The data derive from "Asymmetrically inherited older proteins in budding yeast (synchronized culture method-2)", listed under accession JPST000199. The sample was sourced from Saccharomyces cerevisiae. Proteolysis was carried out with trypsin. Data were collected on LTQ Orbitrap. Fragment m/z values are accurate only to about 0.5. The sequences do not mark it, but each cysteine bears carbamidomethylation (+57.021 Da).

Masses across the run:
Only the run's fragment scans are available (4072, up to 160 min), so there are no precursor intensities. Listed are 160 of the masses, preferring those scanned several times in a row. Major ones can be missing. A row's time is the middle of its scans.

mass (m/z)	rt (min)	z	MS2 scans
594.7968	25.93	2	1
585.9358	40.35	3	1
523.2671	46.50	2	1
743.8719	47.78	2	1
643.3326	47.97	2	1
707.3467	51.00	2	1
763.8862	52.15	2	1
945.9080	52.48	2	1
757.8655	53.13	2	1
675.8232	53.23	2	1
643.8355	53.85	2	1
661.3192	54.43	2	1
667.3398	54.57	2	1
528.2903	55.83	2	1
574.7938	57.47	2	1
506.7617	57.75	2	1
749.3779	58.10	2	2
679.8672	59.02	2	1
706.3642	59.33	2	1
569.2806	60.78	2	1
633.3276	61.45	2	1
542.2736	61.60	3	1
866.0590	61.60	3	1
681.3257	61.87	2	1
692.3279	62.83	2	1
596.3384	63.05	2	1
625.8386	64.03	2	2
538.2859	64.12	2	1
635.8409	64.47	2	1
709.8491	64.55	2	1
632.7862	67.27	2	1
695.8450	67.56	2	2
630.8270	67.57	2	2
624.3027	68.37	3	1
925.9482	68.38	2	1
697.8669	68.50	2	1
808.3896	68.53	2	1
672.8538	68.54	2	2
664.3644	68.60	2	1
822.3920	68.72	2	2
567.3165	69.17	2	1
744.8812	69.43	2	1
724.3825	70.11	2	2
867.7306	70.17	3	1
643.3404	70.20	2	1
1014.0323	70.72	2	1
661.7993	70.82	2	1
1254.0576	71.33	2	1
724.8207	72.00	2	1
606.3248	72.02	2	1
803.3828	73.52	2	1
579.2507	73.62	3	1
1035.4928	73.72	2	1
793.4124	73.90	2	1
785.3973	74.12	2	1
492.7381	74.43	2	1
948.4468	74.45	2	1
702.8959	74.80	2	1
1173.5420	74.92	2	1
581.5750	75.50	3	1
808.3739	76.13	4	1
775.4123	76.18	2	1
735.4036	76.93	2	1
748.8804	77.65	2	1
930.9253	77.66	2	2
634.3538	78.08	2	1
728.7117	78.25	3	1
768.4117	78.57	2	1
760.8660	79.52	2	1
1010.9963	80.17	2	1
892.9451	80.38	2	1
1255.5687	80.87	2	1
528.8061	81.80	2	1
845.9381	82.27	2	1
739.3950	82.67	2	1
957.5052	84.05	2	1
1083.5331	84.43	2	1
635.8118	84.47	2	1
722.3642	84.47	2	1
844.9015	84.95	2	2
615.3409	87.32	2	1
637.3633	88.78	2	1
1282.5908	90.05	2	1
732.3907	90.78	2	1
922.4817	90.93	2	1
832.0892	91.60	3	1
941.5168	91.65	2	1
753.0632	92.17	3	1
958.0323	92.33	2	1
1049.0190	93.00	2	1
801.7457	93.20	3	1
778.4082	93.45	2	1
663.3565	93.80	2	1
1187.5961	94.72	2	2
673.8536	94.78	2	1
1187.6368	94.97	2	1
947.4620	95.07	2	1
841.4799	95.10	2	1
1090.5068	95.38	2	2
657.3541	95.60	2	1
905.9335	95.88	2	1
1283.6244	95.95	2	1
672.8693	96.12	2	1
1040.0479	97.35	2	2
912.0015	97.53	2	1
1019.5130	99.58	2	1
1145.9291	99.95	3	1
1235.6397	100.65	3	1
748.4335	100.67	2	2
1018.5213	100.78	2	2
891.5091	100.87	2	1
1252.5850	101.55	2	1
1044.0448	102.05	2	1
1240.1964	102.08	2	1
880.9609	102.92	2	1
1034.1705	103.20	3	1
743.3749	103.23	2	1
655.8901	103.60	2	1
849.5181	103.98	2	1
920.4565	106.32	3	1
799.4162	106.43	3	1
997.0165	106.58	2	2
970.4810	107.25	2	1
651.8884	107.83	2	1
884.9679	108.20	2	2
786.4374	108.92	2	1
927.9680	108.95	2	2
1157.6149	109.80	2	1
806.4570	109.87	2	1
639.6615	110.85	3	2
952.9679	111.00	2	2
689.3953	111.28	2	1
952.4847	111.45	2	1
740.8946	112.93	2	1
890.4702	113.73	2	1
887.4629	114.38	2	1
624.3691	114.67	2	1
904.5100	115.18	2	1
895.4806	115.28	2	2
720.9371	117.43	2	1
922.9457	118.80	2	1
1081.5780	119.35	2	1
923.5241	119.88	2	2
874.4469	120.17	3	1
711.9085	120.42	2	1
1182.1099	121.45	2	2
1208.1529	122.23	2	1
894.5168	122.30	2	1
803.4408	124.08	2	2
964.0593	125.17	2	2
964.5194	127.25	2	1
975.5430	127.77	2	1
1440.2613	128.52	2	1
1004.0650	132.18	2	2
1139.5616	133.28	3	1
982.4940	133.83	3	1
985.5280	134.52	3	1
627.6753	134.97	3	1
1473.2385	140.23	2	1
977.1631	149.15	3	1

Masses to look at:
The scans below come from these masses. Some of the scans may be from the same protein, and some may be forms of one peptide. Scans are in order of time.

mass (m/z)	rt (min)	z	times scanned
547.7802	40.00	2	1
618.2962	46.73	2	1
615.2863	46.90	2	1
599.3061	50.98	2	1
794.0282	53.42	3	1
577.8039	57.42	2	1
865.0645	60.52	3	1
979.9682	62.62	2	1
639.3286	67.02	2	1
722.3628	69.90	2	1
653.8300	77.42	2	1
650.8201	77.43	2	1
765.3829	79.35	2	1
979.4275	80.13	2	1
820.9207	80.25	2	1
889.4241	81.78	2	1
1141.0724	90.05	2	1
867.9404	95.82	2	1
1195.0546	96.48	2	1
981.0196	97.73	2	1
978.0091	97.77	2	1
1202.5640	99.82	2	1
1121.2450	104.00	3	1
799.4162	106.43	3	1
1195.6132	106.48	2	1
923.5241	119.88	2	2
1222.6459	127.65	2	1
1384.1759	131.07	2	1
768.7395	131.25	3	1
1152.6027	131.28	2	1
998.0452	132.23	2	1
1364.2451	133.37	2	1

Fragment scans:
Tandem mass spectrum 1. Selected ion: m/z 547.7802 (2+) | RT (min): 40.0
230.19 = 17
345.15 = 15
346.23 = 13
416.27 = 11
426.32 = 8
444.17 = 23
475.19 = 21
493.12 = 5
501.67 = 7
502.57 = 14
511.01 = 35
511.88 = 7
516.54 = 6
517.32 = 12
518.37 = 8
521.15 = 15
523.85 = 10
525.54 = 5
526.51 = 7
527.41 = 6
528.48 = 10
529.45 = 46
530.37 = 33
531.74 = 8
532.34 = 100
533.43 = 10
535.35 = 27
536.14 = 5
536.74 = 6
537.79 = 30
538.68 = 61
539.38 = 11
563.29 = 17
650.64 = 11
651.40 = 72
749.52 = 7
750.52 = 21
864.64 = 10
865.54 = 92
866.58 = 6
Interpretation: TQDVLGENGR(+6)
Confidence: likely, 80%
From: Small ribosomal subunit protein uS3 (RPS3, P05750), if the peptide is right
Peak annotations: b2 = 230.19 | b3 = 345.15 | a4 = 416.27 | b4-H2O = 426.32 | b4 = 444.17 | parent-H2O²⁺ = 538.68 | y6 = 651.40 | y7 = 750.52 | y8 = 865.54 | y8+i = 866.58

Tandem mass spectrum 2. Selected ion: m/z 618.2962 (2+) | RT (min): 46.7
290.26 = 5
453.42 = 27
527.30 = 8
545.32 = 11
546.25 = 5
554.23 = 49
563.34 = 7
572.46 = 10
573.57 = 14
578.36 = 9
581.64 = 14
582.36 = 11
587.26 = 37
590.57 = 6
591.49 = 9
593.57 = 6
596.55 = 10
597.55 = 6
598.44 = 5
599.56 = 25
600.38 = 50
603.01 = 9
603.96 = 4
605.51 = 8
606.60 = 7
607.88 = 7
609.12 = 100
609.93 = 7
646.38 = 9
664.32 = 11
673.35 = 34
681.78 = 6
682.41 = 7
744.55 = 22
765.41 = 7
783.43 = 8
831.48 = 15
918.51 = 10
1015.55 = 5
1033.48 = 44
Interpretation: TTDSSALTYDR(+6)
Confidence: confident, 98%
From: Proteasome subunit alpha type-3 (PRE9, P23638)
Peak annotations: a3 = 290.26 | b6-H2O = 545.32 | b6-H2O+i = 546.25 | b6 = 563.34 | parent-H2O²⁺ = 609.12 | y5 = 673.35 | y6 = 744.55 | y7 = 831.48 | y8 = 918.51 | y9-H2O = 1015.55 | y9 = 1033.48

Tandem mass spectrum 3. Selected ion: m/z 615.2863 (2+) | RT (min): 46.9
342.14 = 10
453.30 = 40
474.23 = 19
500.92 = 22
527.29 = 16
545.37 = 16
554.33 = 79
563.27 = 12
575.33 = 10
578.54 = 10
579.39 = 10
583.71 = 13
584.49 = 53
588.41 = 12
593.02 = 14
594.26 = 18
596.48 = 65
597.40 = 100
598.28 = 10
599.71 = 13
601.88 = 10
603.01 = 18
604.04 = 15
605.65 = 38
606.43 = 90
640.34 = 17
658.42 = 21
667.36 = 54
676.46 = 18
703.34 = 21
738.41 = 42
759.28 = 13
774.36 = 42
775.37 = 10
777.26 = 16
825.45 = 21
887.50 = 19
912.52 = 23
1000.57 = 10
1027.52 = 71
Relative to scan 2, the neutral mass is about 6.02 Da lighter. Recurring here: that scan's b6. Shifted by that mass: scan 2's y5 to 667.36, y6 to 738.41, y7 to 825.45, y8 to 912.52, y9 to 1027.52.
Interpretation: TTDSSALTYDR
Confidence: confident, 99%
From: Proteasome subunit alpha type-3 (PRE9, P23638)
Peak annotations: y3 = 453.30 | b5-H2O = 474.23 | y4 = 554.33 | b6 = 563.27 | parent-H2O²⁺ = 606.43 | b7-H2O = 658.42 | y5 = 667.36 | b7 = 676.46 | y6 = 738.41 | b8 = 777.26 | y7 = 825.45 | y8 = 912.52 | y9 = 1027.52

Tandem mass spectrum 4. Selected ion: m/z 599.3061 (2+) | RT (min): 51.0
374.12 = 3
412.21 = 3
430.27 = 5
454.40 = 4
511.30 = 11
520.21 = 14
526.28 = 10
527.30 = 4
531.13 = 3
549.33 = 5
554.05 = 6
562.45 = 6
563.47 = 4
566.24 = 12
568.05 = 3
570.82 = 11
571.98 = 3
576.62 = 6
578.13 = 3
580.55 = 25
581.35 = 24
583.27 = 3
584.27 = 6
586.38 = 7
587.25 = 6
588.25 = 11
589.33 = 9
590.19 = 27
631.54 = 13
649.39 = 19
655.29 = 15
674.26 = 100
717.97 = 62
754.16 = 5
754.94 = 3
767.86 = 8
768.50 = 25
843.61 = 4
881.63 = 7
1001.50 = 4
Interpretation: ASSAILEDETR(+6)
Confidence: confident, 99%
From: Serine/threonine-protein phosphatase 2B catalytic subunit A1 (CNA1, P23287)
Peak annotations: b5-H2O = 412.21 | b5 = 430.27 | y9-H2O²⁺ = 511.30 | y9²⁺ = 520.21 | y4 = 526.28 | y4+i = 527.30 | parent-H2O²⁺ = 590.19 | y5 = 655.29 | y6 = 768.50 | y7 = 881.63

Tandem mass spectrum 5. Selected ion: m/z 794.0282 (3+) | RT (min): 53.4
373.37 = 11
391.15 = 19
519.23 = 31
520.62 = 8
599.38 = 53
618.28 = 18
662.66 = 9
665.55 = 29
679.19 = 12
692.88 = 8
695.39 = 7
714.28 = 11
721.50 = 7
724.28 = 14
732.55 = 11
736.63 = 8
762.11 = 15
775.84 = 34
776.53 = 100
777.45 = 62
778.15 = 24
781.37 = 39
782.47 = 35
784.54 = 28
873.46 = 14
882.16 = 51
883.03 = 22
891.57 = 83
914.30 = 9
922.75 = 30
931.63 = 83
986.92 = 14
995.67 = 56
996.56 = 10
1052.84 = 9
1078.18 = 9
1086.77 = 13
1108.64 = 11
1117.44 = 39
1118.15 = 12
Interpretation: HAPPPVPNETDNDSQYVQDEK
Confidence: confident, 99%
From: Oxysterol-binding protein homolog 2 (OSH2, Q12451)
Peak annotations: y3 = 391.15 | y4 = 519.23 | b10²⁺ = 520.62 | b6 = 599.38 | y5 = 618.28 | b13²⁺ = 692.88 | y12²⁺ = 721.50 | b14²⁺ = 736.63 | y6 = 781.37 | b16²⁺ = 882.16 | y15²⁺ = 891.57 | b17²⁺ = 931.63 | b18-NH3²⁺ or b18-H2O²⁺ = 986.92 | b18²⁺ = 995.67 | b19²⁺ = 1052.84 | y19²⁺ = 1086.77 | b20-H2O²⁺ = 1108.64 | b20²⁺ = 1117.44

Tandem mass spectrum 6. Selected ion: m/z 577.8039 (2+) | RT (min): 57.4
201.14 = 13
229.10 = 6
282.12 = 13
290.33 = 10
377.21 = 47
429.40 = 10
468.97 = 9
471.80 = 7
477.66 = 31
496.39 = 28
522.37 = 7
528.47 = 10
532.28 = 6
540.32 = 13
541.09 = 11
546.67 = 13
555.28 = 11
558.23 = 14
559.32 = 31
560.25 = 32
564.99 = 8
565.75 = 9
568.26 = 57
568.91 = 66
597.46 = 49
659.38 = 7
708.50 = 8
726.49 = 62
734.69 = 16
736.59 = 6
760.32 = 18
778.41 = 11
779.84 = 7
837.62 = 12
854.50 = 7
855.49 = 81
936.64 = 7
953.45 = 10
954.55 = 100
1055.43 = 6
Interpretation: unidentified

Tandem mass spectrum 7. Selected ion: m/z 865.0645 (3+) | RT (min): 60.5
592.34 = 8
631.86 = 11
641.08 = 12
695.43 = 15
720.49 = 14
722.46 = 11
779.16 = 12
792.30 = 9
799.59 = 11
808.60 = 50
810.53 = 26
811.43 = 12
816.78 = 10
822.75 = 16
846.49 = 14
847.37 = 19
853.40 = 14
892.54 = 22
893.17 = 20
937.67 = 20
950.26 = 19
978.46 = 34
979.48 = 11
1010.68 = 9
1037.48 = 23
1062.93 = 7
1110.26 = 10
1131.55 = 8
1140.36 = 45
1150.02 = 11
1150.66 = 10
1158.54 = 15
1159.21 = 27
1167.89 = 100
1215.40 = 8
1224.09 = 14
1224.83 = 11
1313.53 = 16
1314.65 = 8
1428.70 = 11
Interpretation: KADHQDDGGIKDYGDGSNPTFDIK
Confidence: confident, 99%
From: Translation machinery-associated protein 46 (TMA46, Q12000)
Peak annotations: b12-H2O²⁺ = 631.86 | b12²⁺ = 641.08 | b6 = 695.43 | y6 = 720.49 | b13²⁺ = 722.46 | y14²⁺ = 779.16 | b7-H2O = 792.30 | b15-H2O²⁺ = 799.59 | b15²⁺ = 808.60 | b7 = 810.53 | b7+i = 811.43 | y23³⁺ = 822.75 | y17²⁺ = 892.54 | b18²⁺ = 937.67 | y18²⁺ = 950.26 | y9 = 978.46 | y9+i = 979.48 | b10 = 1037.48 | b21²⁺ = 1110.26 | y21²⁺ = 1140.36 | y11 = 1150.66 | b22-H2O²⁺ = 1158.54 | b22²⁺ = 1167.89 | b23²⁺ or y23-H2O²⁺ = 1224.09 | y12 = 1313.53 | y12+i = 1314.65 | y13 = 1428.70

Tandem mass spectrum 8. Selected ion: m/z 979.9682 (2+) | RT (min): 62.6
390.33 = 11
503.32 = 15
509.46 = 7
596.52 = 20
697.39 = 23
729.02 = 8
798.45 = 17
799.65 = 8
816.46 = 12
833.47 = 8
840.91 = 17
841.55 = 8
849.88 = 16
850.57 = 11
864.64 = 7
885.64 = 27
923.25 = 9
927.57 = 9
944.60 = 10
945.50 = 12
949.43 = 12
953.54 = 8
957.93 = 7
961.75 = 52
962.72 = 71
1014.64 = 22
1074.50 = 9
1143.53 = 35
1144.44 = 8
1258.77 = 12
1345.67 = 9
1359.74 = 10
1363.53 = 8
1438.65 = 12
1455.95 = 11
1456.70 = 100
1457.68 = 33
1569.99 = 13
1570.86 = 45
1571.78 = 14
Interpretation: IFQNPTDEESTTSLNEK(+6)
Confidence: confident, 99%
From: Altered inheritance of mitochondria protein 21 (AIM21, P40563)
Peak annotations: b4 = 503.32 | y4 = 509.46 | y5 = 596.52 | y6 = 697.39 | y13²⁺ = 729.02 | y7 or b7-H2O = 798.45 | b7 = 816.46 | y15-H2O²⁺ = 840.91 | y15²⁺ = 849.88 | y8 = 885.64 | b8-H2O = 927.57 | b8 = 945.50 | y9 = 1014.64 | b9 = 1074.50 | y10 = 1143.53 | y11 = 1258.77 | b12-H2O = 1345.67 | y12 = 1359.74 | b12 = 1363.53 | y13-H2O = 1438.65 | y13 = 1456.70 | y13+i = 1457.68 | y14 = 1570.86 | y14+i = 1571.78

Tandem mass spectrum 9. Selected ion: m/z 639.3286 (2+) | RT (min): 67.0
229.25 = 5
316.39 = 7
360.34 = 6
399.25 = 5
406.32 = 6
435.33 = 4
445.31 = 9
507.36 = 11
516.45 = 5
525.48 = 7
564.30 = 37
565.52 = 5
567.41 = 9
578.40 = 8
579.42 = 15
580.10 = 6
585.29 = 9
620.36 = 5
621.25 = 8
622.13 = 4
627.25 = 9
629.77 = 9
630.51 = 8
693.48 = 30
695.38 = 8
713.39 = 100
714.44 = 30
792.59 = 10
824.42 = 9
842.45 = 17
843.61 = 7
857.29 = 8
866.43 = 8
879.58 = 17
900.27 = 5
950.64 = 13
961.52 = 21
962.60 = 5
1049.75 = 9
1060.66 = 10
Interpretation: VEVASVDAFQGR
Confidence: confident, 99%
From: ATP-dependent helicase NAM7 (NAM7, P30771)
Peak annotations: b2 = 229.25 | y3 = 360.34 | b4 = 399.25 | y4 = 507.36 | y10-H2O²⁺ = 516.45 | y10²⁺ = 525.48 | b6-H2O = 567.41 | y5 = 578.40 | parent-H2O²⁺ = 630.51 | y6 = 693.48 | y7 = 792.59 | y8 = 879.58 | y9 = 950.64 | y10 = 1049.75

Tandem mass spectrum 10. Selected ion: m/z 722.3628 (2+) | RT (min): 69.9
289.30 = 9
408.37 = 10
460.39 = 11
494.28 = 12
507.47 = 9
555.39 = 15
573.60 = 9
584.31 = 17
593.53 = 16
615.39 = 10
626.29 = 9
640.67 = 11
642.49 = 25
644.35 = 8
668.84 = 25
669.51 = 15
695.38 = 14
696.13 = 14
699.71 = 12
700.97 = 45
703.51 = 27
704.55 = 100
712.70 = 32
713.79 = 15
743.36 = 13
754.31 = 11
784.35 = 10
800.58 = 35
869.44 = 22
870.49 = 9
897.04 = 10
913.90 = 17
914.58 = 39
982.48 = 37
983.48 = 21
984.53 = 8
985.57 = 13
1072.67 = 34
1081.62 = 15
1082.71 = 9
Interpretation: EEISANGTSFLNR(+6)
Confidence: confident, 99%
From: ATP-dependent helicase NAM7 (NAM7, P30771)
Peak annotations: y3 = 408.37 | y4 = 555.39 | y11²⁺ = 593.53 | b6-H2O = 626.29 | y5 = 642.49 | b6 = 644.35 | y6 = 743.36 | b8-H2O = 784.35 | y7 = 800.58 | y8 = 914.58 | y9 = 985.57 | y10 = 1072.67

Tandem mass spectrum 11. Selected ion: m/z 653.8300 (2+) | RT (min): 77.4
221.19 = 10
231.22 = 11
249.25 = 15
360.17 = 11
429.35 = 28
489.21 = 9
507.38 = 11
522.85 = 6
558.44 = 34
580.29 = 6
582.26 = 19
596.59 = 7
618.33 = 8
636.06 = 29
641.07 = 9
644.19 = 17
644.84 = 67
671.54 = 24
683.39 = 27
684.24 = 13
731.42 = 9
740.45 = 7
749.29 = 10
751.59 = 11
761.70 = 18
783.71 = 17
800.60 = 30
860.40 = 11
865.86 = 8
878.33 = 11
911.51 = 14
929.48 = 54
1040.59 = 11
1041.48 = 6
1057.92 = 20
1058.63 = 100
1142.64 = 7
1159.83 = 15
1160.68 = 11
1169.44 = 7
Interpretation: FTEEEIEYLK(+6)
Confidence: confident, 99%
From: Nicotinate phosphoribosyltransferase (NPT1, P39683)
Peak annotations: a2 = 221.19 | b2-H2O = 231.22 | b2 = 249.25 | b3-H2O = 360.17 | y3 = 429.35 | b4-H2O = 489.21 | b4 = 507.38 | y4 = 558.44 | y9²⁺ = 580.29 | b5-H2O = 618.33 | parent-H2O²⁺ = 644.84 | y5 = 671.54 | b6-H2O = 731.42 | y6 = 800.60 | b7-H2O = 860.40 | b7 = 878.33 | y7-H2O = 911.51 | y7 = 929.48 | y8-H2O = 1040.59 | y8 = 1058.63 | y9-NH3 = 1142.64 | y9 = 1159.83 | y9+i = 1160.68

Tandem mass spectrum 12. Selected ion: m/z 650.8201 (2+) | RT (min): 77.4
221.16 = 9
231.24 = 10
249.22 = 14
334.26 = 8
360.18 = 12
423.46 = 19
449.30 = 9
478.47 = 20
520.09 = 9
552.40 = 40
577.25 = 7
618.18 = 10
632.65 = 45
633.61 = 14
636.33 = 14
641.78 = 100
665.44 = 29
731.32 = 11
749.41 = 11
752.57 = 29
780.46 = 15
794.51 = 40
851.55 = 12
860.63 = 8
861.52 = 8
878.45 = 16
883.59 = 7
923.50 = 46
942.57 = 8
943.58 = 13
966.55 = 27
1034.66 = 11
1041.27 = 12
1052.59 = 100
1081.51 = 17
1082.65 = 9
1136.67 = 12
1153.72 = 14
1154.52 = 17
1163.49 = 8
Relative to scan 11, this peptide measures about 6.02 Da lighter. The peaks in common include scan 11's b2 and b7. Moved by the same mass: that scan's y3 to 423.46, y4 to 552.40, y5 to 665.44, y6 to 794.51, y7 to 923.50.
Interpretation: FTEEEIEYLK
Confidence: confident, 99%
From: Nicotinate phosphoribosyltransferase (NPT1, P39683)
Peak annotations: a2 = 221.16 | b2-H2O = 231.24 | b2 = 249.22 | b3-H2O = 360.18 | y3 = 423.46 | y4 = 552.40 | y9²⁺ = 577.25 | b5 = 636.33 | parent-H2O²⁺ = 641.78 | y5 = 665.44 | b6-H2O = 731.32 | b6 = 749.41 | y6 = 794.51 | b7 = 878.45 | y7 = 923.50 | y8-H2O = 1034.66 | y8 = 1052.59 | b9-H2O or y9-NH3 = 1136.67 | y9 = 1153.72 | b9 = 1154.52

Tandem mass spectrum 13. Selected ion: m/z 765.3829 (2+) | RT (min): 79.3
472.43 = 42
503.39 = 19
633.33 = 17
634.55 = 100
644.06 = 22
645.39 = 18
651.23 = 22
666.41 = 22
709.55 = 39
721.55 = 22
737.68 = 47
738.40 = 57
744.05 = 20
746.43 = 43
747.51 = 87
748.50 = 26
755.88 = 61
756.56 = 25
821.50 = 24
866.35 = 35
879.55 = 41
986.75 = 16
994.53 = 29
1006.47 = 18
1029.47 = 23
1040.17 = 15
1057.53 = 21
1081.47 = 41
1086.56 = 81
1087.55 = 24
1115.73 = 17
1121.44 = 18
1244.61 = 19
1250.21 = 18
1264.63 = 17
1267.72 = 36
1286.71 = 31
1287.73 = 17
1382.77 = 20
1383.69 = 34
Interpretation: VYWSDIGGQEELK(+6)
Confidence: confident, 99%
From: ATPase family gene 2 protein (AFG2, P32794)
Peak annotations: b5-H2O = 633.33 | y11²⁺ = 634.55 | b5 = 651.23 | y6 = 709.55 | b6-H2O = 746.43 | parent-H2O²⁺ = 755.88 | b7 = 821.50 | y8 = 879.55 | y9 = 994.53 | b9 = 1006.47 | y10 = 1081.47 | b11 = 1264.63 | y11 = 1267.72

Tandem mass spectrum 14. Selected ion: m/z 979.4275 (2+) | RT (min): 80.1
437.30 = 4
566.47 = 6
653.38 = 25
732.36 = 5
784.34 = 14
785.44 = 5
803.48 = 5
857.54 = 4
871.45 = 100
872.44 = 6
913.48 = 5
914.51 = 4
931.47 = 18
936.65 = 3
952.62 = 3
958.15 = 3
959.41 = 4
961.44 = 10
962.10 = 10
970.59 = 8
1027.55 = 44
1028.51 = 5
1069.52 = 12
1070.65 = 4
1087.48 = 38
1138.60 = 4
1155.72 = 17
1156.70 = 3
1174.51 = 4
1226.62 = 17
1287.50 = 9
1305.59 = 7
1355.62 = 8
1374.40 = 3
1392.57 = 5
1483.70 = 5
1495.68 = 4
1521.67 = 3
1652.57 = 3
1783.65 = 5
Interpretation: IMTEQEAQGVSMSEMMR
Confidence: confident, 99%
From: Polyamine transporter 2 (TPO2, P53283)
Peak annotations: y3 = 437.30 | y4 = 566.47 | y5 = 653.38 | b6 = 732.36 | y6 = 784.34 | b7 = 803.48 | y15²⁺ = 857.54 | y7 = 871.45 | y7+i = 872.44 | b8-H2O = 913.48 | b8 = 931.47 | y8-H2O = 952.62 | y9 = 1027.55 | y9+i = 1028.51 | b10-H2O = 1069.52 | b10 = 1087.48 | y10-NH3 = 1138.60 | y10 = 1155.72 | b11 = 1174.51 | y11 = 1226.62 | b12-H2O = 1287.50 | b12 = 1305.59 | y12 = 1355.62 | b13 = 1392.57 | y13 = 1483.70 | b14 = 1521.67

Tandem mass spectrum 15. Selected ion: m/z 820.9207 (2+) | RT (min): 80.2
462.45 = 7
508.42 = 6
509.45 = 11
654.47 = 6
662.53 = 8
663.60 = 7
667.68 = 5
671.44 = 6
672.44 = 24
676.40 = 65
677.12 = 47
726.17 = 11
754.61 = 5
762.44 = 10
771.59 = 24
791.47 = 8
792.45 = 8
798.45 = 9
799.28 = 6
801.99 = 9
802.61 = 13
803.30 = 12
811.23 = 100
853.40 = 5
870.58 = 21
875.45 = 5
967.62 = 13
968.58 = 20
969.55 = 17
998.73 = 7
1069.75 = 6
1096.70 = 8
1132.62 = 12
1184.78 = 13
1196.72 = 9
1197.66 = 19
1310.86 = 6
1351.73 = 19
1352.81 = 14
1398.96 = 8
Interpretation: NQDVDAQVVYNTLR(+6)
Confidence: confident, 99%
From: ER membrane protein complex subunit 2 (EMC2, P47133)
Peak annotations: y4 = 509.45 | y5-H2O = 654.47 | y5 = 672.44 | y6 = 771.59 | b8-NH3 = 853.40 | y7 or b8 = 870.58 | y8 = 998.73 | y9 = 1069.75 | b10 = 1132.62 | y10 = 1184.78 | y12 = 1398.96

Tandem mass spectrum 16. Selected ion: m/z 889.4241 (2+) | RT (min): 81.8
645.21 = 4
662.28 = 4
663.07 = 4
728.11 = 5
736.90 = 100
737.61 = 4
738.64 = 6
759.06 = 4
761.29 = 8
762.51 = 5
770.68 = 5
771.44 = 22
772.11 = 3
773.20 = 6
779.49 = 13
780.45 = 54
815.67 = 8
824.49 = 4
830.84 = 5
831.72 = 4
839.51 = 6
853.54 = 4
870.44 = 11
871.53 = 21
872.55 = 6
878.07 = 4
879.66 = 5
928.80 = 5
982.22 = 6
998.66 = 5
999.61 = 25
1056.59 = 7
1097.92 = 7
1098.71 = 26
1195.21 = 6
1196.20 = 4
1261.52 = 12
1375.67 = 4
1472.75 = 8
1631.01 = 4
Interpretation: FASPNYVCTDEDILK(+6)
Confidence: confident, 99%
From: Guanine nucleotide-binding protein alpha-1 subunit (GPA1, P08539)
Peak annotations: b6-H2O = 662.28 | y12²⁺ = 736.90 | y6 = 738.64 | b7-H2O = 761.29 | y13-H2O²⁺ = 771.44 | b7 = 779.49 | y13²⁺ = 780.45 | y7 = 839.51 | y8 = 999.61 | y9 = 1098.71 | y10 = 1261.52 | y11 = 1375.67 | y12 = 1472.75 | y14 = 1631.01

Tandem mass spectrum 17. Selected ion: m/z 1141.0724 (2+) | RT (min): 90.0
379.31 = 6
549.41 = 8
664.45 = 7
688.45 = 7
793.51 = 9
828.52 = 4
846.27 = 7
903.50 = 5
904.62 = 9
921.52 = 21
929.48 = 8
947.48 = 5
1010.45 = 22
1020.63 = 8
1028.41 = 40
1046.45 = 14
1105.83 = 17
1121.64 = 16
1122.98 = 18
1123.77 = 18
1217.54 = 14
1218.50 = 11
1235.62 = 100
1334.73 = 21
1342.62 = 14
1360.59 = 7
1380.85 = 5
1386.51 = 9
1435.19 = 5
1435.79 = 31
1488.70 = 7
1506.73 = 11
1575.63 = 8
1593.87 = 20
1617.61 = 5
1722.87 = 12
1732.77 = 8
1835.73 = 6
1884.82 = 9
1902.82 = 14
Interpretation: FGQILESATVNTVQEDGIMTK
Confidence: confident, 99%
From: Isocitrate dehydrogenase [NADP] cytoplasmic (IDP2, P41939)
Peak annotations: y3 = 379.31 | y5 = 549.41 | y6 = 664.45 | b6 = 688.45 | y7 = 793.51 | b8-H2O = 828.52 | y8-H2O = 903.50 | y8 = 921.52 | b9-H2O = 929.48 | b9 = 947.48 | y9 = 1020.63 | y10 = 1121.64 | y11 = 1235.62 | y12 = 1334.73 | b13-H2O = 1342.62 | b13 = 1360.59 | y13 = 1435.79 | y14 = 1506.73 | y15 = 1593.87 | y16 = 1722.87 | b16 = 1732.77

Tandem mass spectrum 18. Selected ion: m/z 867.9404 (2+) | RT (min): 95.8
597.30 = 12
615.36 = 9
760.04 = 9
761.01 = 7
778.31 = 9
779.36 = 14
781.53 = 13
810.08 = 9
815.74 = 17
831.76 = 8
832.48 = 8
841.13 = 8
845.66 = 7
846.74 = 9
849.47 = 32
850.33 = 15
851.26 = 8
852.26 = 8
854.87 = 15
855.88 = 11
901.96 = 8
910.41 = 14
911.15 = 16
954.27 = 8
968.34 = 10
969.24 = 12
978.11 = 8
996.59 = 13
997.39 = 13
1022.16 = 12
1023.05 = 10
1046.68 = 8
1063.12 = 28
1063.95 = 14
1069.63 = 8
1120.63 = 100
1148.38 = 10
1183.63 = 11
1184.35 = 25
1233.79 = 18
Interpretation: EMIQLPLEASETFAR
Confidence: probable, 90%
From: ATPase family gene 2 protein (AFG2, P32794)
Peak annotations: b5-H2O = 597.30 | b5 = 615.36 | y7 = 781.53 | y8 = 910.41 | y10 = 1120.63 | y11 = 1233.79

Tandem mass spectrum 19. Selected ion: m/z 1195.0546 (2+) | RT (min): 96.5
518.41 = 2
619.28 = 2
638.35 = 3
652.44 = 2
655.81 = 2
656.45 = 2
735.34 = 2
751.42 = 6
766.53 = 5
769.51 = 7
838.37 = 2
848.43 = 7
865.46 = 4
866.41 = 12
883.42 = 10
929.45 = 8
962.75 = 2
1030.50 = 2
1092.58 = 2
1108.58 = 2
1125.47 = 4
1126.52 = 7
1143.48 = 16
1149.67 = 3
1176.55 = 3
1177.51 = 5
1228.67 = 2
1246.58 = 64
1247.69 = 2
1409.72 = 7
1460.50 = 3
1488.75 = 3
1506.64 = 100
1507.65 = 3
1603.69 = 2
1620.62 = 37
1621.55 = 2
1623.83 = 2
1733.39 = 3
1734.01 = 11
Interpretation: YLDTYLNPYPGYYFTGDGAAK
Confidence: confident, 99%
From: Acetyl-coenzyme A synthetase 1 (ACS1, Q01574)
Peak annotations: y6 = 518.41 | y7 = 619.28 | b5-H2O = 638.35 | b5 = 656.45 | b6-H2O = 751.42 | y8 = 766.53 | b6 = 769.51 | b7-H2O = 865.46 | b7-NH3 = 866.41 | b7 = 883.42 | y9 = 929.45 | y10 = 1092.58 | b9-H2O = 1125.47 | b9-NH3 = 1126.52 | b9 = 1143.48 | y11 = 1149.67 | y12-H2O = 1228.67 | y12 = 1246.58 | y12+i = 1247.69 | y13 = 1409.72 | b12 = 1460.50 | y14-H2O = 1488.75 | y14 = 1506.64 | y14+i = 1507.65 | y15-NH3 = 1603.69 | y15 = 1620.62 | y15+i = 1621.55 | b13 = 1623.83 | y16 = 1734.01

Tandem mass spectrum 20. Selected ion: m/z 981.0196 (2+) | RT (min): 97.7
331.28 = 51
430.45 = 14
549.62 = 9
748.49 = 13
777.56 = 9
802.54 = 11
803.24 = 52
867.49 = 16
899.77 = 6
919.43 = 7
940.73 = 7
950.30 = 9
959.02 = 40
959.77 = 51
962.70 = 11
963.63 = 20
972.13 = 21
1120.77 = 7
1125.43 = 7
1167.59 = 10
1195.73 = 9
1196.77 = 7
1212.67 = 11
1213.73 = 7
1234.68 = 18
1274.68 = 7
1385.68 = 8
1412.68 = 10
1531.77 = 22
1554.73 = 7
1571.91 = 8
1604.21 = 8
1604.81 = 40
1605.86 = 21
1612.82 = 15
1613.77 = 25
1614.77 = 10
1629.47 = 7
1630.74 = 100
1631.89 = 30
Interpretation: INEPSWNETIEVLVPSK(+6)
Confidence: likely, 65%
From: Tricalbin-3 (TCB3, Q03640), if the peptide is right
Peak annotations: y5 = 549.62 | y7 = 777.56 | y14²⁺ = 803.24 | y15²⁺ = 867.49 | parent-H2O²⁺ = 972.13 | y10 = 1120.77 | b10-NH3 = 1167.59 | y11 = 1234.68 | b12 = 1412.68 | y14 = 1604.81 | y14+i = 1605.86

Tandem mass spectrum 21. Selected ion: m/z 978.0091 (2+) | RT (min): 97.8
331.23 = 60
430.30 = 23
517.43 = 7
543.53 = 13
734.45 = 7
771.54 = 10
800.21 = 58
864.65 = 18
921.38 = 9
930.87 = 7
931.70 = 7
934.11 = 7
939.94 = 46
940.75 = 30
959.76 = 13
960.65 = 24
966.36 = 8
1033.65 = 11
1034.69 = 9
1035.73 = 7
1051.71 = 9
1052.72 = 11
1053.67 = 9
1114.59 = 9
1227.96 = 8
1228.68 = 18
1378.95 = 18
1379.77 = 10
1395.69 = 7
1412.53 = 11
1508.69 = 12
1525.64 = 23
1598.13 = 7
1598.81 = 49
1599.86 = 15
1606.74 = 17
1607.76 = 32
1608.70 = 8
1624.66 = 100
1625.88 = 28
Interpretation: INEPSWNETIEVLVPSK
Confidence: confident, 99%
From: Tricalbin-3 (TCB3, Q03640)
Peak annotations: y3 = 331.23 | y4 = 430.30 | y5 = 543.53 | y7 = 771.54 | y14²⁺ = 800.21 | y15²⁺ = 864.65 | y16²⁺ = 921.38 | y10 = 1114.59 | y11 = 1228.68 | b12-NH3 = 1395.69 | b12 = 1412.53 | b13-NH3 = 1508.69 | b13 = 1525.64 | y14 = 1598.81 | y14+i = 1599.86 | b14-H2O = 1606.74 | b14-NH3 = 1607.76 | b14-NH3+i = 1608.70 | b14 = 1624.66

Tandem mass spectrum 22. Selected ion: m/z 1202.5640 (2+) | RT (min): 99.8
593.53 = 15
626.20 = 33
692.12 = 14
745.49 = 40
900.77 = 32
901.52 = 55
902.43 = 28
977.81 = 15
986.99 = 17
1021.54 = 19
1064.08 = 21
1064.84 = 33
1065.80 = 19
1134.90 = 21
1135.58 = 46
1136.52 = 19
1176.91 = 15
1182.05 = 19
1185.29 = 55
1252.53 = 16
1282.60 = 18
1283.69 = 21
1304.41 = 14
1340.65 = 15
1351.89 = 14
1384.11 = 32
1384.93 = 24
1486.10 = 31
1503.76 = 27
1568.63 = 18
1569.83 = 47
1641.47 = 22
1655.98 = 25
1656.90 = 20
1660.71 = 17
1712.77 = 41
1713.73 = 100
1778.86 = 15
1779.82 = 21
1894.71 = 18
Interpretation: GDIFCVGSGQTFAYGVLDSNYK(+6)
Confidence: probable, 90%
From: Proteasome subunit beta type-5 (PRE2, P30656)
Peak annotations: b5 = 593.53 | y6 = 745.49 | y8 = 901.52 | y8+i = 902.43 | y18-H2O²⁺ = 977.81 | b10 = 1021.54 | y9 = 1064.84 | y9+i = 1065.80 | y10 = 1135.58 | y10+i = 1136.52 | b12-NH3 = 1252.53 | y11 = 1282.60 | b13 = 1340.65 | y12 = 1384.11 | y12+i = 1384.93 | b14 = 1503.76 | y14 = 1568.63 | y15 = 1655.98 | y15+i = 1656.90 | y16 = 1712.77

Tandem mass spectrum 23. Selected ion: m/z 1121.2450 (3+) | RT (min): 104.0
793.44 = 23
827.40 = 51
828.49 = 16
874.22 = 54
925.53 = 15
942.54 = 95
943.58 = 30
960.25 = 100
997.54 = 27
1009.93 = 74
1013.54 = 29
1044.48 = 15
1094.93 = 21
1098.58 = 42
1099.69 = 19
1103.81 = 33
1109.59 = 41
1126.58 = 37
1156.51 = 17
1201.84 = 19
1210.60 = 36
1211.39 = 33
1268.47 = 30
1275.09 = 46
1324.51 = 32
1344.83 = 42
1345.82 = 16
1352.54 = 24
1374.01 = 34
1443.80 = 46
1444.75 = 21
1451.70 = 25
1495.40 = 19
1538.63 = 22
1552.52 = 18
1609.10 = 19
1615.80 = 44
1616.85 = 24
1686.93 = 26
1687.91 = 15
Interpretation: RVGNVGEDDAIPEVSHAGDVSTTLQVVNELLK
Confidence: confident, 99%
From: Elongation factor 3A (YEF3, P16521)
Peak annotations: b8 = 827.40 | b8+i = 828.49 | b17²⁺ = 874.22 | y8-NH3 = 925.53 | y8 = 942.54 | y8+i = 943.58 | b19²⁺ = 960.25 | b20²⁺ = 1009.93 | b10 = 1013.54 | b21-NH3²⁺ or b21-H2O²⁺ = 1044.48 | b22²⁺ = 1103.81 | b11 = 1126.58 | y23-H2O²⁺ or b24-H2O²⁺ = 1201.84 | b24²⁺ or y23²⁺ = 1210.60 | y24²⁺ = 1268.47 | b25²⁺ = 1275.09 | b26²⁺ = 1324.51 | y12 = 1344.83 | y12+i = 1345.82 | b13 = 1352.54 | b27²⁺ = 1374.01 | y13 = 1443.80 | y13+i = 1444.75 | b14 = 1451.70 | b29²⁺ = 1495.40 | b15 = 1538.63 | y15 = 1615.80 | y15+i = 1616.85 | y16 = 1686.93 | y16+i = 1687.91

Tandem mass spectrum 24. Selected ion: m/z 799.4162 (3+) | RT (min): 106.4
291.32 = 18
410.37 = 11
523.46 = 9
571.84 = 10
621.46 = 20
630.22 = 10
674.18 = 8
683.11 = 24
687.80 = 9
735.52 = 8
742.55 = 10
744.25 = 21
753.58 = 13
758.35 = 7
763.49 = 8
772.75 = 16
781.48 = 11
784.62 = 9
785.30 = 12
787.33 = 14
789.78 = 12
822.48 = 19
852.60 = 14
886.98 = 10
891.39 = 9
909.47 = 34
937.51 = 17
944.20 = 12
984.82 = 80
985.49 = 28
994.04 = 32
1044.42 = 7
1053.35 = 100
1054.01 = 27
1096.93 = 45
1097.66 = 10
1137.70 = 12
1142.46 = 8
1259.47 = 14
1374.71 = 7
Interpretation: TPVGACATSVESVDIGVETILSGK(+6)
Confidence: probable, 90%
From: Fatty acid synthase subunit alpha (FAS2, P19097)
Peak annotations: y4 = 410.37 | y5 = 523.46 | b12-H2O²⁺ = 571.84 | b13-H2O²⁺ = 621.46 | b13²⁺ = 630.22 | b14²⁺ = 687.80 | y7-H2O or b15-H2O²⁺ = 735.52 | b15²⁺ = 744.25 | y7 = 753.58 | b8 = 758.35 | b16²⁺ = 772.75 | b17²⁺ = 822.48 | y8 = 852.60 | b18²⁺ = 886.98 | y9 = 909.47 | b19²⁺ = 937.51 | b20-H2O²⁺ = 984.82 | b20²⁺ = 994.04 | y11 = 1137.70 | b12-H2O = 1142.46 | b13 = 1259.47 | b14 = 1374.71

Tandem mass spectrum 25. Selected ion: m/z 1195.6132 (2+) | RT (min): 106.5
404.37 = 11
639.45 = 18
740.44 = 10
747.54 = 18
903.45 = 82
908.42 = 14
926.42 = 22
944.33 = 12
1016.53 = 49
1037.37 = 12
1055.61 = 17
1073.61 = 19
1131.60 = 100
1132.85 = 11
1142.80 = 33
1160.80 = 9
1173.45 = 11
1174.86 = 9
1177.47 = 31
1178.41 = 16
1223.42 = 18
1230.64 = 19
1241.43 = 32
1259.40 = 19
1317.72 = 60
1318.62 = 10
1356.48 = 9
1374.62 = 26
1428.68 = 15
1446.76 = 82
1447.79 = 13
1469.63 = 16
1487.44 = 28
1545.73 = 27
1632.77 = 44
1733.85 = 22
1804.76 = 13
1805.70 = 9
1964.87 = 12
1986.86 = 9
Against scan 24, the neutral mass is about 6.01 Da lighter. Shared peaks include scan 24's b13 and b14. Shifted by that mass: that scan's y4 to 404.37, y7 to 747.54, y9 to 903.45, y11 to 1131.60.
Interpretation: TPVGACATSVESVDIGVETILSGK
Confidence: confident, 99%
From: Fatty acid synthase subunit alpha (FAS2, P19097)
Peak annotations: y4 = 404.37 | y7 = 747.54 | y9 = 903.45 | b10-H2O = 926.42 | b10 = 944.33 | y10 = 1016.53 | b11 = 1073.61 | y11 = 1131.60 | y12 = 1230.64 | b13-H2O = 1241.43 | b13 = 1259.40 | y13 = 1317.72 | y13+i = 1318.62 | b14-H2O = 1356.48 | b14 = 1374.62 | y14-H2O = 1428.68 | y14 = 1446.76 | y14+i = 1447.79 | b15-H2O = 1469.63 | y15 = 1545.73 | y16 = 1632.77 | y17 = 1733.85 | y18 = 1804.76 | y18+i = 1805.70 | y19 = 1964.87 | b20 = 1986.86

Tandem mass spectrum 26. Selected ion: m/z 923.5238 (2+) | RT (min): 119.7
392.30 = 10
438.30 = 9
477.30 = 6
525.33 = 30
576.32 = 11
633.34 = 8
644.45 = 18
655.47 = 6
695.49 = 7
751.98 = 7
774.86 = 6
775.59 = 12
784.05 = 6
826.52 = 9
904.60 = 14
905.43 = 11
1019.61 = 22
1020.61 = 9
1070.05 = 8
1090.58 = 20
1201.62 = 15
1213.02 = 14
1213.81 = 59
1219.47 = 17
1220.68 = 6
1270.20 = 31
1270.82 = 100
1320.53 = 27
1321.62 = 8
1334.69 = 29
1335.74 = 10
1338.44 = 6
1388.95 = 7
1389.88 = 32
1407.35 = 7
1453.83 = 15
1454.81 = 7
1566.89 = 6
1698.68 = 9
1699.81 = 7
Interpretation: none found

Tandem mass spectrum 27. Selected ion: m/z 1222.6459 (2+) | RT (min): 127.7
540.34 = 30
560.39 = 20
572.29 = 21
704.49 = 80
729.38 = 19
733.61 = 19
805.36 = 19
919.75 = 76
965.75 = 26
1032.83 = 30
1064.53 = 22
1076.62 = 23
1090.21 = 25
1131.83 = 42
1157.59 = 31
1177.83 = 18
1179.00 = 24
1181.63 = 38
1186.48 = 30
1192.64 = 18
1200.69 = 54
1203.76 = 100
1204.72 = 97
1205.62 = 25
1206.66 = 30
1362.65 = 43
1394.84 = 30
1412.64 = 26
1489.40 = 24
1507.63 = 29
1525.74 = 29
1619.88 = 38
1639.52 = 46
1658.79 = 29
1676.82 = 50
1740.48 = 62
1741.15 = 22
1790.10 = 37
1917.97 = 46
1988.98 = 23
Interpretation: NDLIAGAIGGTVGCLLNTPFDVVK
Confidence: probable, 90%
From: Mitochondrial 2-oxodicarboxylate carrier 1 (ODC1, Q03028)
Peak annotations: y6 = 704.49 | y7 = 805.36 | y8 = 919.75 | y9 = 1032.83 | b12-H2O = 1064.53 | y12 = 1362.65 | b15-H2O = 1394.84 | b15 = 1412.64 | b16-H2O = 1507.63 | b16 = 1525.74 | y15 = 1619.88 | y16-H2O = 1658.79 | y16 = 1676.82 | y17 = 1790.10 | y19 = 1917.97 | y20 = 1988.98

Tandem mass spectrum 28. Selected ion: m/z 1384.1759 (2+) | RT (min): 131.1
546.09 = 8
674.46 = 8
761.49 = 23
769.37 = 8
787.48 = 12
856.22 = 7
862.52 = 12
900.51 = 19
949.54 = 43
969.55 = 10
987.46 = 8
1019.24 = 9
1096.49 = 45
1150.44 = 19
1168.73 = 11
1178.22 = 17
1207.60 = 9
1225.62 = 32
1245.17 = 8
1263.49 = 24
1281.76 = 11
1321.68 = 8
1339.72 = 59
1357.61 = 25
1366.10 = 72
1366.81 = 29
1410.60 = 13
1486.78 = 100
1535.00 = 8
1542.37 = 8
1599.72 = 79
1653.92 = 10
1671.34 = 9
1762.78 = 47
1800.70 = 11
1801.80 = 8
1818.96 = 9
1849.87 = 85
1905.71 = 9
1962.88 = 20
Interpretation: IEGIFSGTLSYIFNEFSTSQANDVK
Confidence: confident, 99%
From: Homoserine dehydrogenase (HOM6, P31116)
Peak annotations: y6 = 674.46 | y7 = 761.49 | b8-H2O = 787.48 | y8 = 862.52 | b9-H2O = 900.51 | y9 = 949.54 | b10-H2O = 987.46 | y10 = 1096.49 | b11 = 1168.73 | y21²⁺ = 1178.22 | y11-H2O = 1207.60 | y11 = 1225.62 | y23²⁺ = 1263.49 | b12 = 1281.76 | y12-H2O = 1321.68 | y12 = 1339.72 | y13 = 1486.78 | y14 = 1599.72 | b15-H2O = 1653.92 | y15 = 1762.78 | b16 = 1818.96 | y16 = 1849.87 | y17 = 1962.88

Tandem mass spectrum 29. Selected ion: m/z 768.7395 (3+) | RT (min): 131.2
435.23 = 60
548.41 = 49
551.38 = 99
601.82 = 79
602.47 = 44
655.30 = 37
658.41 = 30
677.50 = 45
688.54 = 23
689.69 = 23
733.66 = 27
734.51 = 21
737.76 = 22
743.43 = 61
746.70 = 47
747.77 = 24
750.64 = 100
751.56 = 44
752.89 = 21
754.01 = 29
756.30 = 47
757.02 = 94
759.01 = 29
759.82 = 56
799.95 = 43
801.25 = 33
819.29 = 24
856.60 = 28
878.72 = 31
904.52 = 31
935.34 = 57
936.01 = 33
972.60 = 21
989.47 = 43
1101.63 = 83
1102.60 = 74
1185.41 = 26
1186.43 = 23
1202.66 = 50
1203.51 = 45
Interpretation: EMAFNLLGLLTPEVVELCQK
Confidence: probable, 90%
From: Fatty acid synthase subunit alpha (FAS2, P19097)
Peak annotations: y3 = 435.23 | y4 = 548.41 | y10²⁺ = 601.82 | y11²⁺ = 658.41 | y5 = 677.50 | y13²⁺ = 743.43 | y14²⁺ = 799.95 | b7 = 819.29 | y15²⁺ = 856.60 | b17²⁺ = 935.34 | b9-NH3 = 972.60 | b9 = 989.47 | y9 = 1101.63 | y10 = 1202.66 | y10+i = 1203.51

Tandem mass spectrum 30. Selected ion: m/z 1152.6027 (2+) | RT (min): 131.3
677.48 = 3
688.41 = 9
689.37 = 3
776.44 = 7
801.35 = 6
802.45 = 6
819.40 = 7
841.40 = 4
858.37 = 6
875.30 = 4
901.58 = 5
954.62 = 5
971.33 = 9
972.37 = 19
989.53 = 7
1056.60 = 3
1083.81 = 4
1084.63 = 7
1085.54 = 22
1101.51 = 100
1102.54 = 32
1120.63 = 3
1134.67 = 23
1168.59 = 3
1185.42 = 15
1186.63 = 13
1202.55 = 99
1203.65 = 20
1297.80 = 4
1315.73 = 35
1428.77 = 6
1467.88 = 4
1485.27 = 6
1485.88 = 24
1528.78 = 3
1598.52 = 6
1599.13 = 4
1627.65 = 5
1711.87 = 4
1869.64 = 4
The same neutral mass as scan 29, in a different charge state and at about the same time. Shared peaks include that scan's b7, b9, y5, y9 and y10.
Interpretation: EMAFNLLGLLTPEVVELCQK
Confidence: confident, 99%
From: Fatty acid synthase subunit alpha (FAS2, P19097)
Peak annotations: y5 = 677.48 | b6-H2O = 688.41 | y6 = 776.44 | b7-H2O = 801.35 | b7-NH3 = 802.45 | b7 = 819.40 | b8-H2O = 858.37 | b9-NH3 = 972.37 | b9 = 989.53 | b10-NH3 = 1085.54 | y9 = 1101.51 | y10 = 1202.55 | b11 = 1203.65 | y11-H2O = 1297.80 | y11 = 1315.73 | y12 = 1428.77 | y13-H2O = 1467.88 | y13 = 1485.88 | b14 = 1528.78 | y15 = 1711.87

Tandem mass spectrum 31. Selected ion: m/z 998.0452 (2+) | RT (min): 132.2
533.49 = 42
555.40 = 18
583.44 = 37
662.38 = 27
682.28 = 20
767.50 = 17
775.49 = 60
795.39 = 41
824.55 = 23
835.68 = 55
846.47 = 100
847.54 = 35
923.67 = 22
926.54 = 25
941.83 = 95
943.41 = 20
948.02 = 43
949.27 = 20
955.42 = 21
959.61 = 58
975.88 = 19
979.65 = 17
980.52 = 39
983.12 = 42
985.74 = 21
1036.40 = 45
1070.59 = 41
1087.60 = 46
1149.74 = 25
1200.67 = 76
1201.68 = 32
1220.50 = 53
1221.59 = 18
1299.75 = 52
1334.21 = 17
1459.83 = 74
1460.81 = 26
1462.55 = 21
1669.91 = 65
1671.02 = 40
Interpretation: IPDPLCVIQIALEGEISK
Confidence: confident, 99%
From: RNA cytidine acetyltransferase (KRE33, P53914)
Peak annotations: y5 = 533.49 | y6 = 662.38 | a7 = 767.50 | y7 = 775.49 | b7 = 795.39 | y15²⁺ = 835.68 | y8 = 846.47 | y8+i = 847.54 | y17²⁺ = 941.83 | y9 = 959.61 | y10 = 1087.60 | b10 = 1149.74 | y11 = 1200.67 | y11+i = 1201.68 | y12 = 1299.75 | y13 = 1459.83 | y13+i = 1460.81 | y15 = 1669.91 | y15+i = 1671.02

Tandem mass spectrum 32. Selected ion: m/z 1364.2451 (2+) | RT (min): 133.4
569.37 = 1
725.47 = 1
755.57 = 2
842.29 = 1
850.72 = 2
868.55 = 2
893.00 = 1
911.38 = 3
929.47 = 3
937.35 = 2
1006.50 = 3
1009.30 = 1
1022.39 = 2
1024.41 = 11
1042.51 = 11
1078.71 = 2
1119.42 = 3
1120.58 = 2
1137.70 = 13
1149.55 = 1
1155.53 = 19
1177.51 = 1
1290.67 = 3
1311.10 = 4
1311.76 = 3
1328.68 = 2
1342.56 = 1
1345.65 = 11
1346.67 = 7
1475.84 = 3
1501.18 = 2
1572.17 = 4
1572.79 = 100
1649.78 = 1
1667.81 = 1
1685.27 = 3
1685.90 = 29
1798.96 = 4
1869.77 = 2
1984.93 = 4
Interpretation: ITQISSIDAIIPGQIVDLLCESITK
Confidence: probable, 90%
From: rRNA biogenesis protein RRP5 (RRP5, Q05022)
Peak annotations: b9-H2O = 911.38 | b9 = 929.47 | b10-H2O = 1024.41 | b10 = 1042.51 | b11-H2O = 1137.70 | b11 = 1155.53 | y11 = 1290.67 | y13 = 1475.84 | y14 = 1572.79 | y15 = 1685.90 | y16 = 1798.96 | y18 = 1984.93

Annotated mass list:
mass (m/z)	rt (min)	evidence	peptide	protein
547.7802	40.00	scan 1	TQDVLGENGR(+6) (uncertain)	RPS3, if the peptide is right
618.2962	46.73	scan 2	TTDSSALTYDR(+6)	PRE9
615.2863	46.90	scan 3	TTDSSALTYDR	PRE9
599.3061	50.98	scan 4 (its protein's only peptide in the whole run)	ASSAILEDETR(+6)	CNA1 (rests on one peptide)
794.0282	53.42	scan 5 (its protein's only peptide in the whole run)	HAPPPVPNETDNDSQYVQDEK	OSH2 (rests on one peptide)
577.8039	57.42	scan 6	unlabelled	-
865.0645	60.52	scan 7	KADHQDDGGIKDYGDGSNPTFDIK	TMA46
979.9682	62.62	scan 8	IFQNPTDEESTTSLNEK(+6)	AIM21
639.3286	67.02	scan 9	VEVASVDAFQGR	NAM7
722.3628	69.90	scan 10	EEISANGTSFLNR(+6)	NAM7
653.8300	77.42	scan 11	FTEEEIEYLK(+6)	NPT1
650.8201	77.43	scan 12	FTEEEIEYLK	NPT1
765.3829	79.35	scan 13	VYWSDIGGQEELK(+6)	AFG2
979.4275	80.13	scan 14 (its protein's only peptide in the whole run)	IMTEQEAQGVSMSEMMR	TPO2 (rests on one peptide)
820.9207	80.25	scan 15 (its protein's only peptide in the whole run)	NQDVDAQVVYNTLR(+6)	EMC2 (rests on one peptide)
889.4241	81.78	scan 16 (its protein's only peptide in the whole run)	FASPNYVCTDEDILK(+6)	GPA1 (rests on one peptide)
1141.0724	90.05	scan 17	FGQILESATVNTVQEDGIMTK	IDP2
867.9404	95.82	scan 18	EMIQLPLEASETFAR	AFG2
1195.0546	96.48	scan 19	YLDTYLNPYPGYYFTGDGAAK	ACS1
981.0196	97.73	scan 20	INEPSWNETIEVLVPSK(+6) (uncertain)	TCB3, if the peptide is right
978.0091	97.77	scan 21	INEPSWNETIEVLVPSK	TCB3
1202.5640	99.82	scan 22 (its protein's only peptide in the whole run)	GDIFCVGSGQTFAYGVLDSNYK(+6)	PRE2 (rests on one peptide)
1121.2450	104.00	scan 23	RVGNVGEDDAIPEVSHAGDVSTTLQVVNELLK	YEF3
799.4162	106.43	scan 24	TPVGACATSVESVDIGVETILSGK(+6)	FAS2
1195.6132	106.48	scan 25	TPVGACATSVESVDIGVETILSGK	FAS2
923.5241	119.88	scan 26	unlabelled	-
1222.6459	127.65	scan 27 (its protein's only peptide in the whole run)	NDLIAGAIGGTVGCLLNTPFDVVK	ODC1 (rests on one peptide)
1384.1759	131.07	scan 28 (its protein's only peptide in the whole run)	IEGIFSGTLSYIFNEFSTSQANDVK	HOM6 (rests on one peptide)
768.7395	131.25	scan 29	EMAFNLLGLLTPEVVELCQK	FAS2
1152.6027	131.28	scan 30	EMAFNLLGLLTPEVVELCQK	FAS2
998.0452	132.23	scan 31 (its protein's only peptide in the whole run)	IPDPLCVIQIALEGEISK	KRE33 (rests on one peptide)
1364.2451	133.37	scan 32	ITQISSIDAIIPGQIVDLLCESITK	RRP5

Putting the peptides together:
- Scans 9 and 10: 2 peptides of ATP-dependent helicase NAM7 (NAM7, P30771). These scans cover residues 691-703 and 757-768 of its 971 residues.
- Scans 13 and 18: 2 peptides of ATPase family gene 2 protein (AFG2, P32794). These scans cover residues 513-525 and 530-544 of its 780 residues.
- Scans 24, 25, 29 and 30: 2 peptides of Fatty acid synthase subunit alpha (FAS2, P19097). These scans cover residues 900-919 and 1300-1323 of its 1887 residues.